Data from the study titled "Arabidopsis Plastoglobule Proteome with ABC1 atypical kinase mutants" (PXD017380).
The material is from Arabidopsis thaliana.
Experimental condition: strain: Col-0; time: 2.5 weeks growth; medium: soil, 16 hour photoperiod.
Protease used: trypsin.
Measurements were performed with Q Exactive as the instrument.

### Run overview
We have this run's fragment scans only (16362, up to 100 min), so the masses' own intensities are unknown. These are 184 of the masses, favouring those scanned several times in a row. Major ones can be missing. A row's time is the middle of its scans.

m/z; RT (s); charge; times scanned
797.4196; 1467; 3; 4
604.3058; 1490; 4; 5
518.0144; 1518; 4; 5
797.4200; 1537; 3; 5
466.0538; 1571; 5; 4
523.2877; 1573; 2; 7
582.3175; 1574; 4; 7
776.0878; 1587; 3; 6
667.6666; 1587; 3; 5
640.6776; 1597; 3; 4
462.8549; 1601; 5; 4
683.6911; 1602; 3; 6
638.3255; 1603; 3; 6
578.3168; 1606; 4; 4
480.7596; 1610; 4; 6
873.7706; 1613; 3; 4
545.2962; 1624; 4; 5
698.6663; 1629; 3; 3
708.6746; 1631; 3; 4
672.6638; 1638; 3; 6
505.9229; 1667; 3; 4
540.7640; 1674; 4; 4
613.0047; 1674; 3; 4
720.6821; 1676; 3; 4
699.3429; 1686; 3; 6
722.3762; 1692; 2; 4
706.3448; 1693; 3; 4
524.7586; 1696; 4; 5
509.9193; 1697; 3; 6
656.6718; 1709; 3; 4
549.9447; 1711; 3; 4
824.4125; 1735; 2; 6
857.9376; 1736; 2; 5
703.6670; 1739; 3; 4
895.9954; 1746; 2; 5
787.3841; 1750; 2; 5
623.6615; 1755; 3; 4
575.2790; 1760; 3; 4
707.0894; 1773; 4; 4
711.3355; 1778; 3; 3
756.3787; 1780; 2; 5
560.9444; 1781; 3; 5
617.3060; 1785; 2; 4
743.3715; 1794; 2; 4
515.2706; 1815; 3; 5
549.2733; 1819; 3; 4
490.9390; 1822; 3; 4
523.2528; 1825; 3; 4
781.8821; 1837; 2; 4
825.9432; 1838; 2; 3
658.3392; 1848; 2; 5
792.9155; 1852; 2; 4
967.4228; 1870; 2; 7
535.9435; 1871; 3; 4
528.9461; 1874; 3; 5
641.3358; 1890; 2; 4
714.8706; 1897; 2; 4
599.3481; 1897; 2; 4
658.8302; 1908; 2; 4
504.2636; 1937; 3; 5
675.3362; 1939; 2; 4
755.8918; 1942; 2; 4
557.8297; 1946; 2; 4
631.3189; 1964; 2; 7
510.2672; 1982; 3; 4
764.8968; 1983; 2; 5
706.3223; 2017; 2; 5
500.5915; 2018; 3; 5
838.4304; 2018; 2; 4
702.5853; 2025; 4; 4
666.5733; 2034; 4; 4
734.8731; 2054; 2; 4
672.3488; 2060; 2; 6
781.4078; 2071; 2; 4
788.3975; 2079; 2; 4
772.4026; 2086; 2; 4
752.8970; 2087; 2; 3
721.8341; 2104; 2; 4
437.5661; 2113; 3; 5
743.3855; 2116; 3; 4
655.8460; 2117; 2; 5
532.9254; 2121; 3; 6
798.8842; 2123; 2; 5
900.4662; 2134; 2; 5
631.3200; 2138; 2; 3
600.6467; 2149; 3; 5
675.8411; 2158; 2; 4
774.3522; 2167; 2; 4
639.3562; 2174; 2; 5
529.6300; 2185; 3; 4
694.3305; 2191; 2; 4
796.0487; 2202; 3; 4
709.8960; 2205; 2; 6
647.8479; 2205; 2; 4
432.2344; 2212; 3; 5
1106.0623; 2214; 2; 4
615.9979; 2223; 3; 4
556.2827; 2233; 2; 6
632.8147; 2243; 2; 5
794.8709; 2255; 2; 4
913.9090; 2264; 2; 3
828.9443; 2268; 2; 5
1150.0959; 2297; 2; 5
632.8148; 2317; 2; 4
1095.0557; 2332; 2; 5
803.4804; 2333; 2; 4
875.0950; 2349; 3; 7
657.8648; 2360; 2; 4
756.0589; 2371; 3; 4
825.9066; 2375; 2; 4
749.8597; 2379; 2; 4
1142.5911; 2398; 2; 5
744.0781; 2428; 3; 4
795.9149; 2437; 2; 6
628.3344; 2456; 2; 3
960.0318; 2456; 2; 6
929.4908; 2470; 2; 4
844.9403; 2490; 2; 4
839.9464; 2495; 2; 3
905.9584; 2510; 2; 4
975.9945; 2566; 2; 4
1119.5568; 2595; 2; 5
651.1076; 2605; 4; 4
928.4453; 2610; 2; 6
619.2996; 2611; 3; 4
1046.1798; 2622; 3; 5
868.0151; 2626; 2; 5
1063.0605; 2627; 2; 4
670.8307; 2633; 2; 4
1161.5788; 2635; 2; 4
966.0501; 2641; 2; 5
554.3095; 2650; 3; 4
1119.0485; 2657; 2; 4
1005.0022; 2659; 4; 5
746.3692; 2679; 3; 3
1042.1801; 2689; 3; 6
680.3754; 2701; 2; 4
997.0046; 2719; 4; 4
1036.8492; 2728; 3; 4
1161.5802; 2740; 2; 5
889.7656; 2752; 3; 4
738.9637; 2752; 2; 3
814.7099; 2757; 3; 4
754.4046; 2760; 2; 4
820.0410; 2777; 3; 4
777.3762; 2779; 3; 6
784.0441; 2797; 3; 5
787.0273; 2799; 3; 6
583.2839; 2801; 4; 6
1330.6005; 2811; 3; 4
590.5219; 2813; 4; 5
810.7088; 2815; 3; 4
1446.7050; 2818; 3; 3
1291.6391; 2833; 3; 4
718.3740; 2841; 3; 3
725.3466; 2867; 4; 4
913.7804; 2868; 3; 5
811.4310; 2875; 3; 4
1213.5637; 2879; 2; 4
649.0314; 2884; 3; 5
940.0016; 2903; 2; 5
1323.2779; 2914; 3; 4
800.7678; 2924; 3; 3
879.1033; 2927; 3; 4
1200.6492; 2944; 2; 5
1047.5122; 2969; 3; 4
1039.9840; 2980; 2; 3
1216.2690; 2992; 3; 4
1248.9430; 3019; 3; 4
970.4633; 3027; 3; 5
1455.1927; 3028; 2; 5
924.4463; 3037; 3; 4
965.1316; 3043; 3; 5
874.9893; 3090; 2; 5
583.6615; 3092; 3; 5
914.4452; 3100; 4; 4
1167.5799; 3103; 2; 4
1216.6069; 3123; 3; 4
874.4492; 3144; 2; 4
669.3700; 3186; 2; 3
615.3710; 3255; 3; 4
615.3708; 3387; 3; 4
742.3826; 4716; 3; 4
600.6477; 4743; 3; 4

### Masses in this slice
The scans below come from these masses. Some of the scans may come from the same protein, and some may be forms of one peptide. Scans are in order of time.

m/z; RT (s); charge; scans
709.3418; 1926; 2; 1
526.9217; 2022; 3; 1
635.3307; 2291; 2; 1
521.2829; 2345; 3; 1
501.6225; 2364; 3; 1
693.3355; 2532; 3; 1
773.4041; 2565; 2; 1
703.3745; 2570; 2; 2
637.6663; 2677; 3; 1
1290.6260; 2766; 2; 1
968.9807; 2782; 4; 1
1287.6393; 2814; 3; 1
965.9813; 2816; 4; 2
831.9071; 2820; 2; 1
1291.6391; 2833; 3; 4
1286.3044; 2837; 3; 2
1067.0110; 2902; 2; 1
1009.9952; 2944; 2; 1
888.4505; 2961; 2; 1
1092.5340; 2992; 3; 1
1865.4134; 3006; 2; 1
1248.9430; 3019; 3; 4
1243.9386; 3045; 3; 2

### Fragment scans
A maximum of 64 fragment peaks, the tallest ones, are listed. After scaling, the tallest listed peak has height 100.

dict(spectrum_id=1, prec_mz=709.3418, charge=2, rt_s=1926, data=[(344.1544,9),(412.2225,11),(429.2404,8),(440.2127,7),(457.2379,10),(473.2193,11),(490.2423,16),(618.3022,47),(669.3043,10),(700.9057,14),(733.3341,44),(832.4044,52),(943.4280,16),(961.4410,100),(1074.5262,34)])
Marked peaks: 490.2423 -> y3 +PW(diox)R, 618.3022 -> y5 +GA, 733.3341 -> y6 +D, 832.4044 -> y7 +V, 961.4410 -> y8 +E, 1074.5262 -> y9 +I, 344.1544 -> b4, 457.2379 -> b5 +I, 473.2193 -> y3-NH3, 943.4280 -> y8-H2O, 440.2127 -> b5-NH3
Peptide call: AGTNIEVDGAPW(diox)R
Chance of being right: 85%
Other possibilities: none close

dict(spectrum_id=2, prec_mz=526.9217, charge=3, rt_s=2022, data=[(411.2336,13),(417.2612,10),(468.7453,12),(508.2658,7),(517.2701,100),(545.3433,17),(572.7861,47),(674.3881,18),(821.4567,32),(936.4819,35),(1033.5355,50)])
Marked peaks: 936.4819 -> y8, 468.7453 -> y8++, 1033.5355 -> y9 +P, 517.2701 -> y9++, 508.2658 -> y9-H2O++
Peptide call: MESTPPTEAFAELR
Chance of being right: 60%
Other possibilities: none close

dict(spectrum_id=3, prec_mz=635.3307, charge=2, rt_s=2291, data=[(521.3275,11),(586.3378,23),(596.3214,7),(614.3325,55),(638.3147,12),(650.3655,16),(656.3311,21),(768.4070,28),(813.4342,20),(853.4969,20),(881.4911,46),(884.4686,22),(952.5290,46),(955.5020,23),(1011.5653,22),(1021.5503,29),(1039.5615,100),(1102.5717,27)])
Marked peaks: 656.3311 -> y7, 614.3325 -> b5, 768.4070 -> b7 +PG, 881.4911 -> b8 +L, 952.5290 -> b9 +A, 1039.5615 -> b10 +S, 638.3147 -> y7-H2O, 596.3214 -> b5-H2O, 1021.5503 -> b10-H2O, 586.3378 -> a5, 853.4969 -> a8, 1011.5653 -> a10
Peptide call: KGEWLPGLASPD
Chance of being right: 99%
Other possibilities: none close

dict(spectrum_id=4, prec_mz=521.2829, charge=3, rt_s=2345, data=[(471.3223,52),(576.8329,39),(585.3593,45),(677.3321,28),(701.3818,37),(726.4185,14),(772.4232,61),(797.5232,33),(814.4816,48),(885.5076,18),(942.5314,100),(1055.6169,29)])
Marked peaks: 471.3223 -> y4, 701.3818 -> y6 +S(fo)D, 772.4232 -> y7 +A, 885.5076 -> y8 +L, 942.5314 -> y9 +G, 1055.6169 -> y10 +L, 576.8329 -> y11++ +P, 677.3321 -> b6
Peptide call: FFDPLGLAS(fo)DPVKK
Chance of being right: 85%
Other possibilities: none close

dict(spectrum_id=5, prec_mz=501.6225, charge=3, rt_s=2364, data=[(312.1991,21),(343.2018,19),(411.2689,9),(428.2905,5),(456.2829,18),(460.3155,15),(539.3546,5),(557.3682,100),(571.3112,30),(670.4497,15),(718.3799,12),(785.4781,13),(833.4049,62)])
Marked peaks: 460.3155 -> y4, 557.3682 -> y5 +P, 670.4497 -> y6 +L, 785.4781 -> y7 +D, 343.2018 -> b3 +DKV, 456.2829 -> b4 +I, 571.3112 -> b5 +D, 718.3799 -> b6 +F, 833.4049 -> b7 +D, 539.3546 -> y5-H2O, 428.2905 -> a4
Peptide call: DKVIDFDLPITVK
Chance of being right: 99%
Other possibilities: none close

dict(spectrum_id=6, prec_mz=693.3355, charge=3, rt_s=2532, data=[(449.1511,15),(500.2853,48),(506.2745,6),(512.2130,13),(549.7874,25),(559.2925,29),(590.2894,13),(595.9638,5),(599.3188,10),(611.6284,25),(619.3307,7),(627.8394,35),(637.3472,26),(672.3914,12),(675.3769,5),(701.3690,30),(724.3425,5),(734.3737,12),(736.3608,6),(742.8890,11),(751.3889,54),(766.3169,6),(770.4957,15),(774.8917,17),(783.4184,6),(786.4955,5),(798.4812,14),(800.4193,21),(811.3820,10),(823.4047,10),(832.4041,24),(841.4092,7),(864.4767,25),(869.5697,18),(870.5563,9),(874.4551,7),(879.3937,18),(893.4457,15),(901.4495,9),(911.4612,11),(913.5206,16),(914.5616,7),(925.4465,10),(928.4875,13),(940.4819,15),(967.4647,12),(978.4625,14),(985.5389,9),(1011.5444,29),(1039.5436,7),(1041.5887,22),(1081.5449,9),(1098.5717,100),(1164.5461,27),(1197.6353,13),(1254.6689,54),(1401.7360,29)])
Marked peaks: 500.2853 -> y4, 637.3472 -> y5 +H, 751.3889 -> y6 +N, 864.4767 -> y7 +I, 1011.5444 -> y8 +F, 506.2745 -> y8++, 1098.5717 -> y9 +S, 549.7874 -> y9++, 1197.6353 -> y10 +V, 599.3188 -> y10++, 1254.6689 -> y11 +G, 627.8394 -> y11++, 1401.7360 -> y12 +F, 701.3690 -> y12++, 774.8917 -> y13++ +M(ox), 832.4041 -> y14++ +D, 925.4465 -> y15++ +W, 619.3307 -> y5-H2O, 734.3737 -> y6-NH3, 1081.5449 -> y9-NH3, 742.8890 -> y13-CH4SO++, 823.4047 -> y14-H2O++, 893.4457 -> y15-CH4SO++, 512.2130 -> b4-H2O, 449.1511 -> int. WDM(ox)
Peptide call: EVWDM(ox)FGVSFINHPDLR
Chance of being right: 99%
Other possibilities: none close

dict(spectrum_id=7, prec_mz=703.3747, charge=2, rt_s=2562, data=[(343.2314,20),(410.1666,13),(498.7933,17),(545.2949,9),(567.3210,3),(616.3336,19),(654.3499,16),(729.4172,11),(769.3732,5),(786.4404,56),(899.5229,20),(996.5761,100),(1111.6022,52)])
Against scan 4, this peptide measures about 156.09 Da lighter. Shifted by that mass: scan 4's y6 to 545.2949 (y5 here), y7 to 616.3336 (y6 here), y8 to 729.4172 (y7 here), y9 to 786.4404 (y8 here), y10 to 899.5229 (y9 here).
Marked peaks: 343.2314 -> y3 +PVK, 545.2949 -> y5 +SD, 616.3336 -> y6 +A, 729.4172 -> y7 +L, 786.4404 -> y8 +G, 899.5229 -> y9 +L, 996.5761 -> y10 +P, 498.7933 -> y10++, 1111.6022 -> y11 +D
Peptide call: FFDPLGLASDPVK
Chance of being right: 99%
Other possibilities: none close

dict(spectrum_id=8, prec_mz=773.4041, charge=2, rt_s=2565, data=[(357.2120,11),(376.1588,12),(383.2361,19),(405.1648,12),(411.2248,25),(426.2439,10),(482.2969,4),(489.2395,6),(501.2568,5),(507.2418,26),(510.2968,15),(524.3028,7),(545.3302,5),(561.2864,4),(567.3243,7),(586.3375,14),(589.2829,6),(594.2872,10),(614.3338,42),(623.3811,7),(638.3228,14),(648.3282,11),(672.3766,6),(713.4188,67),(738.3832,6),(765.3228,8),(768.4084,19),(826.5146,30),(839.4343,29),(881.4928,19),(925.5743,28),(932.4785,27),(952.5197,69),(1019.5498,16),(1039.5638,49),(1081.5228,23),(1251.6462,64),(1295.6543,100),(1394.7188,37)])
Relative to scan 3, this peptide measures about 276.15 Da heavier. Recurring here: scan 3's b5, b7, b8 and b10. Shifted by that mass: scan 3's y7 to 932.4785 (y9 here).
Marked peaks: 932.4785 -> y9, 614.3338 -> b5, 768.4084 -> b7 +PG, 881.4928 -> b8 +L, 1039.5638 -> b10 +AS, 1251.6462 -> b12 +PD, 489.2395 -> y4-H2O, 586.3375 -> a5
Peptide call: KGEWLPGLASPDYL
Chance of being right: 90%
Other possibilities: none close

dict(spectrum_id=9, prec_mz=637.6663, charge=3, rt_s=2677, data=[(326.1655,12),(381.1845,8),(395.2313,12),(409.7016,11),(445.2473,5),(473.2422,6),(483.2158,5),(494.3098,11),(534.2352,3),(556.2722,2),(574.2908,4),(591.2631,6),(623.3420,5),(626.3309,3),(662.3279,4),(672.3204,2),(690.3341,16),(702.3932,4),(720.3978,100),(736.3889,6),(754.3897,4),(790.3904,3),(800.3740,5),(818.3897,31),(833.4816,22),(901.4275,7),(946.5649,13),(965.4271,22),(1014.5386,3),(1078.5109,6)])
Marked peaks: no ion series assigned
Peptide call: none found

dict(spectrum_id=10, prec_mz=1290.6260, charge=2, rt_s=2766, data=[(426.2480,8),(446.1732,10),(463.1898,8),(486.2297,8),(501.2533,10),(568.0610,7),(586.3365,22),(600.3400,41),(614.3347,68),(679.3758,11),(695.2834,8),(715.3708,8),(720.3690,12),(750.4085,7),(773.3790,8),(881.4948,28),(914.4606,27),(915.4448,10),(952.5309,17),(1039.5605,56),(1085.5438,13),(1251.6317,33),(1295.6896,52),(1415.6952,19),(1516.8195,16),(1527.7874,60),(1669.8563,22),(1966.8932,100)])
Relative to scan 8, this peptide measures about 1034.44 Da heavier. Shared peaks include that scan's b5, b8, b10 and b12. Moved by the same mass: scan 8's y9 to 1966.8932 (y20 here).
Marked peaks: 1966.8932 -> y20, 501.2533 -> b4, 614.3347 -> b5 +L, 881.4948 -> b8 +PGL, 952.5309 -> b9 +A, 1039.5605 -> b10 +S, 1251.6317 -> b12 +PD, 1527.7874 -> b14 +YL, 586.3365 -> a5
Peptide call: KGEWLPGLASPDYLTGSLAGDNGFD
Chance of being right: 90%
Other possibilities: none close

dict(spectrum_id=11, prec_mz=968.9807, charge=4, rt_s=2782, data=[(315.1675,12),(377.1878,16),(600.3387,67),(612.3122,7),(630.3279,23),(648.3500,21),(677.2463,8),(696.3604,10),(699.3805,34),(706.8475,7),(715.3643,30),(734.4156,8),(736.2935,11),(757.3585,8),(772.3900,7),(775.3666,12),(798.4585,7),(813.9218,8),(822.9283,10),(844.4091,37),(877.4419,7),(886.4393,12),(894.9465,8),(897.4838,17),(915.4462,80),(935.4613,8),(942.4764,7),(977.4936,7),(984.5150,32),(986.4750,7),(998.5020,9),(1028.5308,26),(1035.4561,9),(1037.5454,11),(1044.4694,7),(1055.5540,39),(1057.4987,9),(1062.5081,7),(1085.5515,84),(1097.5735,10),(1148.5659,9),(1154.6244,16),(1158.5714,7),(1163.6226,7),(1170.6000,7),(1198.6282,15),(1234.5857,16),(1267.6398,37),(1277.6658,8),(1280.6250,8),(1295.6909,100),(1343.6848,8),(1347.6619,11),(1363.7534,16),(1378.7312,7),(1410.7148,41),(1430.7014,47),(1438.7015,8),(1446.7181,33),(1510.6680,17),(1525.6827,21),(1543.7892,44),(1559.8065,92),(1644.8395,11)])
Marked peaks: 600.3387 -> y5, 715.3643 -> y6 +D, 844.4091 -> y7 +E, 915.4462 -> y8 +A, 1028.5308 -> y9 +L, 1085.5515 -> y10 +G, 1198.6282 -> y11 +L, 1295.6909 -> y12 +P, 648.3500 -> y12++, 1410.7148 -> y13 +D, 986.4750 -> y19++, 315.1675 -> b3 +KGE, 630.3279 -> b5 +W(ox)L, 897.4838 -> b8 +PGL, 1055.5540 -> b10 +AS, 1267.6398 -> b12 +PD, 1430.7014 -> b13 +Y, 1543.7892 -> b14 +L, 772.3900 -> b14++, 1644.8395 -> b15 +T, 822.9283 -> b15++, 894.9465 -> b17++ +GS, 1158.5714 -> b23++, 1277.6658 -> y12-H2O, 612.3122 -> b5-H2O, 1037.5454 -> b10-H2O, 706.8475 -> b13-H2O++, 813.9218 -> b15-H2O++, 886.4393 -> b17-NH3++, 942.4764 -> b18-H2O++
Peptide call: KGEW(ox)LPGLASPDYLTGSLAGDNGFDPLGLAEDPENLK
Chance of being right: 70%
Other possibilities: none close

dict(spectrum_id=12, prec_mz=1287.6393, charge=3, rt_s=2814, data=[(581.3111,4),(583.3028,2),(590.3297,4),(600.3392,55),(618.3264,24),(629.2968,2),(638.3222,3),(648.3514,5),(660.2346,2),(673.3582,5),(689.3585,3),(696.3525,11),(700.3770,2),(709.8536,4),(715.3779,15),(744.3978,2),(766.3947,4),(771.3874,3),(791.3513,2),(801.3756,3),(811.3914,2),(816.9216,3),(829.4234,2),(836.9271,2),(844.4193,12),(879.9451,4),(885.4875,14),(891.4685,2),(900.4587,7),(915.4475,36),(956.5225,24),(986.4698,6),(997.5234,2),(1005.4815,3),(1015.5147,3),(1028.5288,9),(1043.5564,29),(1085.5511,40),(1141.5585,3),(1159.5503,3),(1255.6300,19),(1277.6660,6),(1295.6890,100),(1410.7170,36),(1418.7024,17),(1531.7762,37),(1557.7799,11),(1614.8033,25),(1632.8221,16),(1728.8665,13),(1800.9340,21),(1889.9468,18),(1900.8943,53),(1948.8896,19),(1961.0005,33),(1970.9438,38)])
Marked peaks: 600.3392 -> y5, 844.4193 -> y7 +ED, 915.4475 -> y8 +A, 1028.5288 -> y9 +L, 1085.5511 -> y10 +G, 1295.6890 -> y12 +PL, 648.3514 -> y12++, 1410.7170 -> y13 +D, 1557.7799 -> y14 +F, 1614.8033 -> y15 +G, 1728.8665 -> y16 +N, 1900.8943 -> y18 +GD, 986.4698 -> y19++ +A, 618.3264 -> b5, 715.3779 -> b6 +P, 885.4875 -> b8 +GL, 956.5225 -> b9 +A, 1043.5564 -> b10 +S, 1255.6300 -> b12 +PD, 1418.7024 -> b13 +Y, 709.8536 -> b13++, 1531.7762 -> b14 +L, 766.3947 -> b14++, 1632.8221 -> b15 +T, 816.9216 -> b15++, 1889.9468 -> b18 +GSL, 1961.0005 -> b19 +A, 583.3028 -> y5-NH3, 1277.6660 -> y12-H2O, 836.9271 -> b16-NH3++, 879.9451 -> b17-H2O++, 590.3297 -> a5
Peptide call: KGEW(kyn)LPGLASPDYLTGSLAGDNGFDPLGLAEDPENLK
Chance of being right: 85%
Other possibilities: none close

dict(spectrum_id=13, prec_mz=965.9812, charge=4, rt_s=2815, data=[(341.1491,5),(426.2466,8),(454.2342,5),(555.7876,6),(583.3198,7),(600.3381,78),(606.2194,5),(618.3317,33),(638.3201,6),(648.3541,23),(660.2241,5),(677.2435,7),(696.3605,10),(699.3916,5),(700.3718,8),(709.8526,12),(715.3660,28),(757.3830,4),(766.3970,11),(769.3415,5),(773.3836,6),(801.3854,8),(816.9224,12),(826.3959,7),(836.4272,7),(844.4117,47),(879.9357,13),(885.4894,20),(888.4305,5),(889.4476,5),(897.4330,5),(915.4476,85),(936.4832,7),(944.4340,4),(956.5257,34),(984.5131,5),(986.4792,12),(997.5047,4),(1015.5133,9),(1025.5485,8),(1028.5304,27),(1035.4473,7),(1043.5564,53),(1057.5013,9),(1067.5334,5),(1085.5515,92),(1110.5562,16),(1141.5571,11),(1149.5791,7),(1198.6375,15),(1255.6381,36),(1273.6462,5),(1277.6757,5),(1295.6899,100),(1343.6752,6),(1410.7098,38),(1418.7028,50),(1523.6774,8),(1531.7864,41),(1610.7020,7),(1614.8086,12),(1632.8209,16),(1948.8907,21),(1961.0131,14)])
Same neutral mass as scan 12, at another charge and at about the same time. Shared peaks include scan 12's y8, y9, y10, y12, y12++, y13, y15 and y19++.
Marked peaks: 600.3381 -> y5, 844.4117 -> y7 +ED, 915.4476 -> y8 +A, 1028.5304 -> y9 +L, 1085.5515 -> y10 +G, 1198.6375 -> y11 +L, 1295.6899 -> y12 +P, 648.3541 -> y12++, 1410.7098 -> y13 +D, 1614.8086 -> y15 +GF, 986.4792 -> y19++, 618.3317 -> b5, 885.4894 -> b8 +PGL, 956.5257 -> b9 +A, 1043.5564 -> b10 +S, 1255.6381 -> b12 +PD, 1418.7028 -> b13 +Y, 709.8526 -> b13++, 1531.7864 -> b14 +L, 766.3970 -> b14++, 1632.8209 -> b15 +T, 816.9224 -> b15++, 1961.0131 -> b19, 826.3959 -> y7-H2O, 897.4330 -> y8-H2O, 1067.5334 -> y10-H2O, 1277.6757 -> y12-H2O, 1025.5485 -> b10-H2O, 836.4272 -> b16-H2O++, 879.9357 -> b17-H2O++, 936.4832 -> b18-H2O++, 341.1491 -> int. PEN, 454.2342 -> int. PENL
Peptide call: KGEW(kyn)LPGLASPDYLTGSLAGDNGFDPLGLAEDPENLK
Chance of being right: 85%
Other possibilities: none close

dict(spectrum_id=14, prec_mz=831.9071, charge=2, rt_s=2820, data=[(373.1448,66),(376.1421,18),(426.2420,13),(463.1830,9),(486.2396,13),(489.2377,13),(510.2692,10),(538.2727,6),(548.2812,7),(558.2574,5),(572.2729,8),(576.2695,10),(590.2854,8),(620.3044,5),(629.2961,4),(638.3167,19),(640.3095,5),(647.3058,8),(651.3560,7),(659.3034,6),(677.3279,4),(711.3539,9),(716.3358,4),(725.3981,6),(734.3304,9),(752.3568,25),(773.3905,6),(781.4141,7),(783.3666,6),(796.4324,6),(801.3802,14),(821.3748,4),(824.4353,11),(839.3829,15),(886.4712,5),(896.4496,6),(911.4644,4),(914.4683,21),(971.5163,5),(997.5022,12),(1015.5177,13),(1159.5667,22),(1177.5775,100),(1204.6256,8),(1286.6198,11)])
Marked peaks: 752.3568 -> y7, 839.3829 -> y8 +S, 1177.5775 -> y12, 373.1448 -> b3 +GEW, 486.2396 -> b4 +L, 640.3095 -> b6 +PG, 824.4353 -> b8 +LA, 911.4644 -> b9 +S, 1286.6198 -> b12 +PDY, 734.3304 -> y7-H2O, 821.3748 -> y8-H2O, 1159.5667 -> y12-H2O, 463.1830 -> int. SPDY, 489.2377 -> int. PDYL, 590.2854 -> int. PDYLT, 647.3058 -> int. PDYLTG
Peptide call: GEWLPGLASPDYLTGS
Chance of being right: 90%
Other possibilities: none close

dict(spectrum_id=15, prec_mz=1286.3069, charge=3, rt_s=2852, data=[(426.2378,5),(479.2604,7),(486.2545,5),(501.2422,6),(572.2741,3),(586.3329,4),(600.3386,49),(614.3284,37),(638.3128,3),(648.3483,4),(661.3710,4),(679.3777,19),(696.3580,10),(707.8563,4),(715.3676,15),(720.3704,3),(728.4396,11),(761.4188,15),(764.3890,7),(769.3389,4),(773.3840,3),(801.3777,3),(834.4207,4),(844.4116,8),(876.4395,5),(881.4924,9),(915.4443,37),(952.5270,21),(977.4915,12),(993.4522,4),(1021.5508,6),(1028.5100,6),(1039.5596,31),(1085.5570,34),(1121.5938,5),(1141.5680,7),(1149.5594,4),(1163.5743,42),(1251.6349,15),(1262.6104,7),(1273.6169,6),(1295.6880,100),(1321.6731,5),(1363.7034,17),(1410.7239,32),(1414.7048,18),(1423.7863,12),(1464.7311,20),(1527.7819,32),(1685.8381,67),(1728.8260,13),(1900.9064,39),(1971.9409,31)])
Compared with scan 13, the neutral mass is about 4.00 Da lighter. The peaks in common include scan 13's y5, y7, y8, y9, y10, y12, y12++ and y13. Shifted by that mass: scan 13's b5 to 614.3284, b8 to 881.4924, b9 to 952.5270, b10 to 1039.5596, b12 to 1251.6349.
Marked peaks: 600.3386 -> y5, 715.3676 -> y6 +D, 844.4116 -> y7 +E, 915.4443 -> y8 +A, 1028.5100 -> y9 +L, 1085.5570 -> y10 +G, 1295.6880 -> y12 +PL, 648.3483 -> y12++, 1410.7239 -> y13 +D, 1728.8260 -> y16 +NGF, 1900.9064 -> y18 +GD, 1971.9409 -> y19 +A, 501.2422 -> b4, 614.3284 -> b5 +L, 881.4924 -> b8 +PGL, 952.5270 -> b9 +A, 1039.5596 -> b10 +S, 1251.6349 -> b12 +PD, 1414.7048 -> b13 +Y, 707.8563 -> b13++, 1527.7819 -> b14 +L, 764.3890 -> b14++, 1685.8381 -> b16 +TG, 486.2545 -> y4-NH3, 1021.5508 -> b10-H2O, 834.4207 -> b16-H2O++, 1141.5680 -> b23-H2O++, 586.3329 -> a5, 426.2378 -> int. PGLAS
Peptide call: KGEWLPGLASPDYLTGSLAGDNGFDPLGLAEDPENLK
Chance of being right: 99%
Other possibilities: none close

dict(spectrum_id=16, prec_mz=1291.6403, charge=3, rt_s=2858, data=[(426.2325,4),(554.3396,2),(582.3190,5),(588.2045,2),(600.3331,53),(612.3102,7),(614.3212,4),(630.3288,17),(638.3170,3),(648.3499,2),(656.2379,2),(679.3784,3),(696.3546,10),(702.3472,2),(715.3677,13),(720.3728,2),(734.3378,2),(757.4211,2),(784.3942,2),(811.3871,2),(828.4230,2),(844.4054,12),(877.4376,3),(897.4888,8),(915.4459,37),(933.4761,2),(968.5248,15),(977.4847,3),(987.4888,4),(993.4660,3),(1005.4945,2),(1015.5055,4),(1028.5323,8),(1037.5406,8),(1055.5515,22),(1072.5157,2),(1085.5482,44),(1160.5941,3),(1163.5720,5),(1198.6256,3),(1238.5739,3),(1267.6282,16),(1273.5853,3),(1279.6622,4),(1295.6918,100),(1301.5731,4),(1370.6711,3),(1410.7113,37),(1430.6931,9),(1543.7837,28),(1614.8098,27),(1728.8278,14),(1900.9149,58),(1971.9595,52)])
Relative to scan 15, the neutral mass is about 16.00 Da heavier. The peaks in common include scan 15's y9, y10, y12, y12++, y13, y16, y18 and y19. Shifted by that mass: that scan's b5 to 630.3288, b8 to 897.4888, b9 to 968.5248, b10 to 1055.5515, b12 to 1267.6282.
Marked peaks: 600.3331 -> y5, 715.3677 -> y6 +D, 844.4054 -> y7 +E, 915.4459 -> y8 +A, 1028.5323 -> y9 +L, 1085.5482 -> y10 +G, 1198.6256 -> y11 +L, 1295.6918 -> y12 +P, 648.3499 -> y12++, 1410.7113 -> y13 +D, 1614.8098 -> y15 +GF, 1728.8278 -> y16 +N, 1900.9149 -> y18 +GD, 1971.9595 -> y19 +A, 630.3288 -> b5, 784.3942 -> b7 +PG, 897.4888 -> b8 +L, 968.5248 -> b9 +A, 1055.5515 -> b10 +S, 1267.6282 -> b12 +PD, 1430.6931 -> b13 +Y, 1543.7837 -> b14 +L, 1015.5055 -> b20++, 582.3190 -> y5-H2O, 612.3102 -> b5-H2O, 1037.5406 -> b10-H2O, 426.2325 -> int. PGLAS
Peptide call: KGEW(ox)LPGLASPDYLTGSLAGDNGFDPLGLAEDPENLK
Chance of being right: 60%
Other possibilities: KGEWLP(ox)GLASPDYLTGSLAGDNGFDPLGLAEDPENLK (prob. 10%)

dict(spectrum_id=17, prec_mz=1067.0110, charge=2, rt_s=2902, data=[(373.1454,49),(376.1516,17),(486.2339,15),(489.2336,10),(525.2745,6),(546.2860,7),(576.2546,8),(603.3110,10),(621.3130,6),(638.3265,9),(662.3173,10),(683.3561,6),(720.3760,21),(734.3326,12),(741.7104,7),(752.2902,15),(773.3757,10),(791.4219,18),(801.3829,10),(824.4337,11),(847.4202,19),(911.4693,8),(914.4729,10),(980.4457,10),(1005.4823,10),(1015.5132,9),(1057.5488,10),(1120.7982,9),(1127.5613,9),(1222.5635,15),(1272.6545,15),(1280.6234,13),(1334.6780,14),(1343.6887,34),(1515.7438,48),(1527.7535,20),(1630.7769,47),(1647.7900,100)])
Relative to scan 14, this peptide measures about 470.21 Da heavier. The peaks in common include scan 14's b3, b4, b8 and b9. Shifted by that mass: scan 14's y7 to 1222.5635 (y12 here), y12 to 1647.7900 (y17 here).
Marked peaks: 376.1516 -> y4, 489.2336 -> y5 +L, 576.2546 -> y6 +S, 734.3326 -> y8 +TG, 847.4202 -> y9 +L, 1222.5635 -> y12 +PDY, 1647.7900 -> y17, 373.1454 -> b3 +GEW, 486.2339 -> b4 +L, 824.4337 -> b8, 911.4693 -> b9 +S, 1630.7769 -> y17-NH3
Peptide call: GEWLPGLASPDYLTGSLAGDN
Chance of being right: 90%
Other possibilities: none close

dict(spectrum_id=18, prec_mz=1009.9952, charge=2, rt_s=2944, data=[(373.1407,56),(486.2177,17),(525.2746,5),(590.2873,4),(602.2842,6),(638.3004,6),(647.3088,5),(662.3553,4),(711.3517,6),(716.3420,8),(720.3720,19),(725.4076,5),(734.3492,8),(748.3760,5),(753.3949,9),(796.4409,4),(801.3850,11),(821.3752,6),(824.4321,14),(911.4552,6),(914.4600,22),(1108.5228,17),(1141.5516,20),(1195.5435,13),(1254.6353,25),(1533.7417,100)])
Compared with scan 17, this peptide measures about 114.03 Da lighter. Shared peaks include scan 17's b8 and b9. Shifted by that mass: that scan's y12 to 1108.5228 (y11 here), y17 to 1533.7417 (y16 here).
Marked peaks: 1108.5228 -> y11, 1195.5435 -> y12 +S, 1533.7417 -> y16, 753.3949 -> b7, 824.4321 -> b8 +A, 911.4552 -> b9 +S, 602.2842 -> y7-H2O, 796.4409 -> a8, 647.3088 -> int. PDYLTG
Peptide call: GEWLPGLASPDYLTGSLAGD
Chance of being right: 60%
Other possibilities: none close

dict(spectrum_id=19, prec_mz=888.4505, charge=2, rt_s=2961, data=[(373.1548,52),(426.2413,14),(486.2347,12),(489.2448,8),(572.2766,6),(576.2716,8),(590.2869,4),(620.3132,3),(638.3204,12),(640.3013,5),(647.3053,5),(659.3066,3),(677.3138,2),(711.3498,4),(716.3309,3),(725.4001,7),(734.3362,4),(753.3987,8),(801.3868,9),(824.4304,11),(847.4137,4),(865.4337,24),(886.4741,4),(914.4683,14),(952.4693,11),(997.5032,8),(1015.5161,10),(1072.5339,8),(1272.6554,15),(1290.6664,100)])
Relative to scan 14, the neutral mass is about 113.09 Da heavier. Shared peaks include that scan's b3, b4, b6 and b8. Shifted by that mass: that scan's y7 to 865.4337 (y8 here), y8 to 952.4693 (y9 here), y12 to 1290.6664 (y13 here).
Marked peaks: 865.4337 -> y8, 952.4693 -> y9 +S, 1290.6664 -> y13, 373.1548 -> b3 +GEW, 486.2347 -> b4 +L, 640.3013 -> b6 +PG, 753.3987 -> b7 +L, 824.4304 -> b8 +A, 847.4137 -> y8-H2O, 1272.6554 -> y13-H2O, 725.4001 -> a7, 590.2869 -> int. PDYLT, 647.3053 -> int. PDYLTG
Peptide call: GEWLPGLASPDYLTGSL
Chance of being right: 90%
Other possibilities: none close

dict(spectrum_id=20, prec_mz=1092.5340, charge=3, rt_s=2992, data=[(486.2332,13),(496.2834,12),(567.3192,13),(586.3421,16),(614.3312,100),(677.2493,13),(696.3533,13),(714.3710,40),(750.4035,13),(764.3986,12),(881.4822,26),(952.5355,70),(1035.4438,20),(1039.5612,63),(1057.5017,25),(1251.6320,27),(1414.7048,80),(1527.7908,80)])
Against scan 15, the neutral mass is about 581.32 Da lighter. Recurring here: that scan's b5, b9, b10, b12, b13, b14 and b14++. Moved by the same mass: scan 15's y12 to 714.3710 (y7 here).
Marked peaks: 714.3710 -> y7, 614.3312 -> b5, 952.5355 -> b9, 1039.5612 -> b10 +S, 1251.6320 -> b12 +PD, 1414.7048 -> b13 +Y, 1527.7908 -> b14 +L, 764.3986 -> b14++, 696.3533 -> y7-H2O, 750.4035 -> b7-H2O, 486.2332 -> int. GEWL
Peptide call: KGEWLPGLASPDYLTGSLAGDNGFDPLGLAED
Chance of being right: 90%
Other possibilities: none close

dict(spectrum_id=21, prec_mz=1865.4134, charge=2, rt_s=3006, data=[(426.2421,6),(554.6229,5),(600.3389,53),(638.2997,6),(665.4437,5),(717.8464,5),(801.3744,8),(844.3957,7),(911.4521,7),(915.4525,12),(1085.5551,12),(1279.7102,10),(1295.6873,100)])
Marked peaks: 600.3389 -> y5, 844.3957 -> y7 +ED, 915.4525 -> y8 +A, 1085.5551 -> y10 +GL, 1295.6873 -> y12 +PL, 911.4521 -> b9
Peptide call: GEWLPGLASPDYLTGSLAGDNGFDPLGLAEDPENLK isolated at M+1
Chance of being right: 55%
Other possibilities: none close

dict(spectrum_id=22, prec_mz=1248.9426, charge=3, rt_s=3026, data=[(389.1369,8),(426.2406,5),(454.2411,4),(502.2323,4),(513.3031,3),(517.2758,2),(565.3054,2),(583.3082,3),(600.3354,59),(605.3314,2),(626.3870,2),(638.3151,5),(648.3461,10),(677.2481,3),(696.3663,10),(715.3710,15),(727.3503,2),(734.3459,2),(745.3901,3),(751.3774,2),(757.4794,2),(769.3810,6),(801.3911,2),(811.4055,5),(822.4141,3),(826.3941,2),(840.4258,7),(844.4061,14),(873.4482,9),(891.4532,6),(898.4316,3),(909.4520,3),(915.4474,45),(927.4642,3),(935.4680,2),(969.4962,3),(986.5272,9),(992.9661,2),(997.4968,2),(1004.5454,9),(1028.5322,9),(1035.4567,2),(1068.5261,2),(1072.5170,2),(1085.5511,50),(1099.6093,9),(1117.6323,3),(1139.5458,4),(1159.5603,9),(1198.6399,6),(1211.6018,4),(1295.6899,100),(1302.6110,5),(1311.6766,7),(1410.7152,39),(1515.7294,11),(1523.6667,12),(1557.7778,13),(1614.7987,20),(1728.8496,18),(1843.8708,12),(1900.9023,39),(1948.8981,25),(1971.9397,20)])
Against scan 15, this peptide measures about 112.09 Da lighter. Shared peaks include scan 15's y9, y10, y12, y12++, y13, y16, y18 and y19. Moved by the same mass: that scan's b5 to 502.2323 (b4 here), b9 to 840.4258 (b8 here), b10 to 927.4642 (b9 here), b12 to 1139.5458 (b11 here), b13 to 1302.6110 (b12 here).
Marked peaks: 600.3354 -> y5, 715.3710 -> y6 +D, 844.4061 -> y7 +E, 915.4474 -> y8 +A, 1028.5322 -> y9 +L, 1085.5511 -> y10 +G, 1198.6399 -> y11 +L, 1295.6899 -> y12 +P, 648.3461 -> y12++, 1410.7152 -> y13 +D, 1557.7778 -> y14 +F, 1614.7987 -> y15 +G, 1728.8496 -> y16 +N, 1843.8708 -> y17 +D, 1900.9023 -> y18 +G, 1971.9397 -> y19 +A, 502.2323 -> b4, 769.3810 -> b7 +PGL, 840.4258 -> b8 +A, 927.4642 -> b9 +S, 1139.5458 -> b11 +PD, 1302.6110 -> b12 +Y, 583.3082 -> y5-NH3, 826.3941 -> y7-H2O, 898.4316 -> y8-NH3, 1068.5261 -> y10-NH3, 751.3774 -> b7-H2O, 822.4141 -> b8-H2O, 909.4520 -> b9-H2O
Peptide call: GEW(ox)LPGLASPDYLTGSLAGDNGFDPLGLAEDPENLK
Chance of being right: 55%
Other possibilities: GEWLP(ox)GLASPDYLTGSLAGDNGFDPLGLAEDPENLK (prob. 15%)

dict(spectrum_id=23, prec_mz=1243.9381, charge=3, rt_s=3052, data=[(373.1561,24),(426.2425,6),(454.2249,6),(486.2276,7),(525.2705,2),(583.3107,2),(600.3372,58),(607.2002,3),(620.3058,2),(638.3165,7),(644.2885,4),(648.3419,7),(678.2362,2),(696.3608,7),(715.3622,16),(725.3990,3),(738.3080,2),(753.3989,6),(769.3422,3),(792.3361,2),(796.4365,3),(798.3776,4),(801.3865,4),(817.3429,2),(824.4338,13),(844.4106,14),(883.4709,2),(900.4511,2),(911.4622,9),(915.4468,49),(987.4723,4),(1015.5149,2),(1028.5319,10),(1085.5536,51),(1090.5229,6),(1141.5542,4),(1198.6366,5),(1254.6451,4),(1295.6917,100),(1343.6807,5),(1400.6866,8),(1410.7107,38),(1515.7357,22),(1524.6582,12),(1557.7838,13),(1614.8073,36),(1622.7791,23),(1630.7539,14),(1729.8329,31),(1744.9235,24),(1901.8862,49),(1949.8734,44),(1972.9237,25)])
Relative to scan 15, the neutral mass is about 127.11 Da lighter. Recurring here: scan 15's y6, y7, y8, y9, y10, y12, y12++ and y13.
Marked peaks: 600.3372 -> y5, 715.3622 -> y6 +D, 844.4106 -> y7 +E, 915.4468 -> y8 +A, 1028.5319 -> y9 +L, 1085.5536 -> y10 +G, 1198.6366 -> y11 +L, 1295.6917 -> y12 +P, 648.3419 -> y12++, 1410.7107 -> y13 +D, 1614.8073 -> y15 +GF, 1729.8329 -> y16 +N(deam), 1901.8862 -> y18 +GD, 1972.9237 -> y19 +A, 1622.7791 -> y32++, 373.1561 -> b3 +GEW, 753.3989 -> b7, 824.4338 -> b8 +A, 911.4622 -> b9 +S, 583.3107 -> y5-NH3, 725.3990 -> a7, 796.4365 -> a8, 883.4709 -> a9
Peptide call: GEWLPGLASPDYLTGSLAGDN(deam)GFDPLGLAEDPENLK
Chance of being right: 98%
Other possibilities: none close

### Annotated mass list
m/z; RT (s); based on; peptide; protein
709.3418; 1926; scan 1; AGTNIEVDGAPW(diox)R; Elongation factor P (EF-P) family protein (A0A654F590)
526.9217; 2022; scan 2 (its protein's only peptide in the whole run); MESTPPTEAFAELR (uncertain); MATH domain-containing protein (A0A178WJC3), if the peptide is right (rests on one peptide)
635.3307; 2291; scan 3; KGEWLPGLASPD; LHCA4
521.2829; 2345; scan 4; FFDPLGLAS(fo)DPVKK; LHCB4.2
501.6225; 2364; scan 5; DKVIDFDLPITVK; Elongation factor P (EF-P) family protein (A0A654F590)
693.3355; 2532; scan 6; EVWDM(ox)FGVSFINHPDLR; NAD9
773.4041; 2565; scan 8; KGEWLPGLASPDYL; LHCA4
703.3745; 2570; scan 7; FFDPLGLASDPVK; LHCB4.2
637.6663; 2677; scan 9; not assigned; -
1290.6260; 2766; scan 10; KGEWLPGLASPDYLTGSLAGDNGFD; LHCA4
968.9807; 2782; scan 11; KGEW(ox)LPGLASPDYLTGSLAGDNGFDPLGLAEDPENLK (uncertain); LHCA4, if the peptide is right
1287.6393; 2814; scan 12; KGEW(kyn)LPGLASPDYLTGSLAGDNGFDPLGLAEDPENLK; LHCA4
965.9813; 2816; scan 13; KGEW(kyn)LPGLASPDYLTGSLAGDNGFDPLGLAEDPENLK; LHCA4
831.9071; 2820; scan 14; GEWLPGLASPDYLTGS; LHCA4
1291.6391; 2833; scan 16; KGEW(ox)LPGLASPDYLTGSLAGDNGFDPLGLAEDPENLK (uncertain); LHCA4, if the peptide is right
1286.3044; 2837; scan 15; KGEWLPGLASPDYLTGSLAGDNGFDPLGLAEDPENLK; LHCA4
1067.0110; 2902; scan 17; GEWLPGLASPDYLTGSLAGDN; LHCA4
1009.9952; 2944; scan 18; GEWLPGLASPDYLTGSLAGD (uncertain); LHCA4, if the peptide is right
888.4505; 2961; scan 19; GEWLPGLASPDYLTGSL; LHCA4
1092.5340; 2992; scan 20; KGEWLPGLASPDYLTGSLAGDNGFDPLGLAED; LHCA4
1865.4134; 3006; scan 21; GEWLPGLASPDYLTGSLAGDNGFDPLGLAEDPENLK isolated at M+1 (uncertain); LHCA4, if the peptide is right
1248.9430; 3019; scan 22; GEW(ox)LPGLASPDYLTGSLAGDNGFDPLGLAEDPENLK (uncertain); LHCA4, if the peptide is right
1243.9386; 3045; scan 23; GEWLPGLASPDYLTGSLAGDN(deam)GFDPLGLAEDPENLK; LHCA4

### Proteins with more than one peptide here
- Scans 1 and 5: 2 peptides of Elongation factor P (EF-P) family protein (At3g08740, A0A654F590). These scans cover residues 60-72 and 169-181 of its 236 residues.
- Scans 3, 8, 10, 12, 13, 14, 15, 17, 19, 20 and 23: 9 peptides of Chlorophyll a-b binding protein 4, chloroplastic (LHCA4, P27521). These scans cover residues 54-90 of its 251 residues. Scans 11, 16, 18, 21 and 22 may belong here too.
- Scans 4 and 7: 2 peptides of Chlorophyll a-b binding protein CP29.2, chloroplastic (LHCB4.2, Q9XF88). These scans cover residues 219-232 of its 287 residues.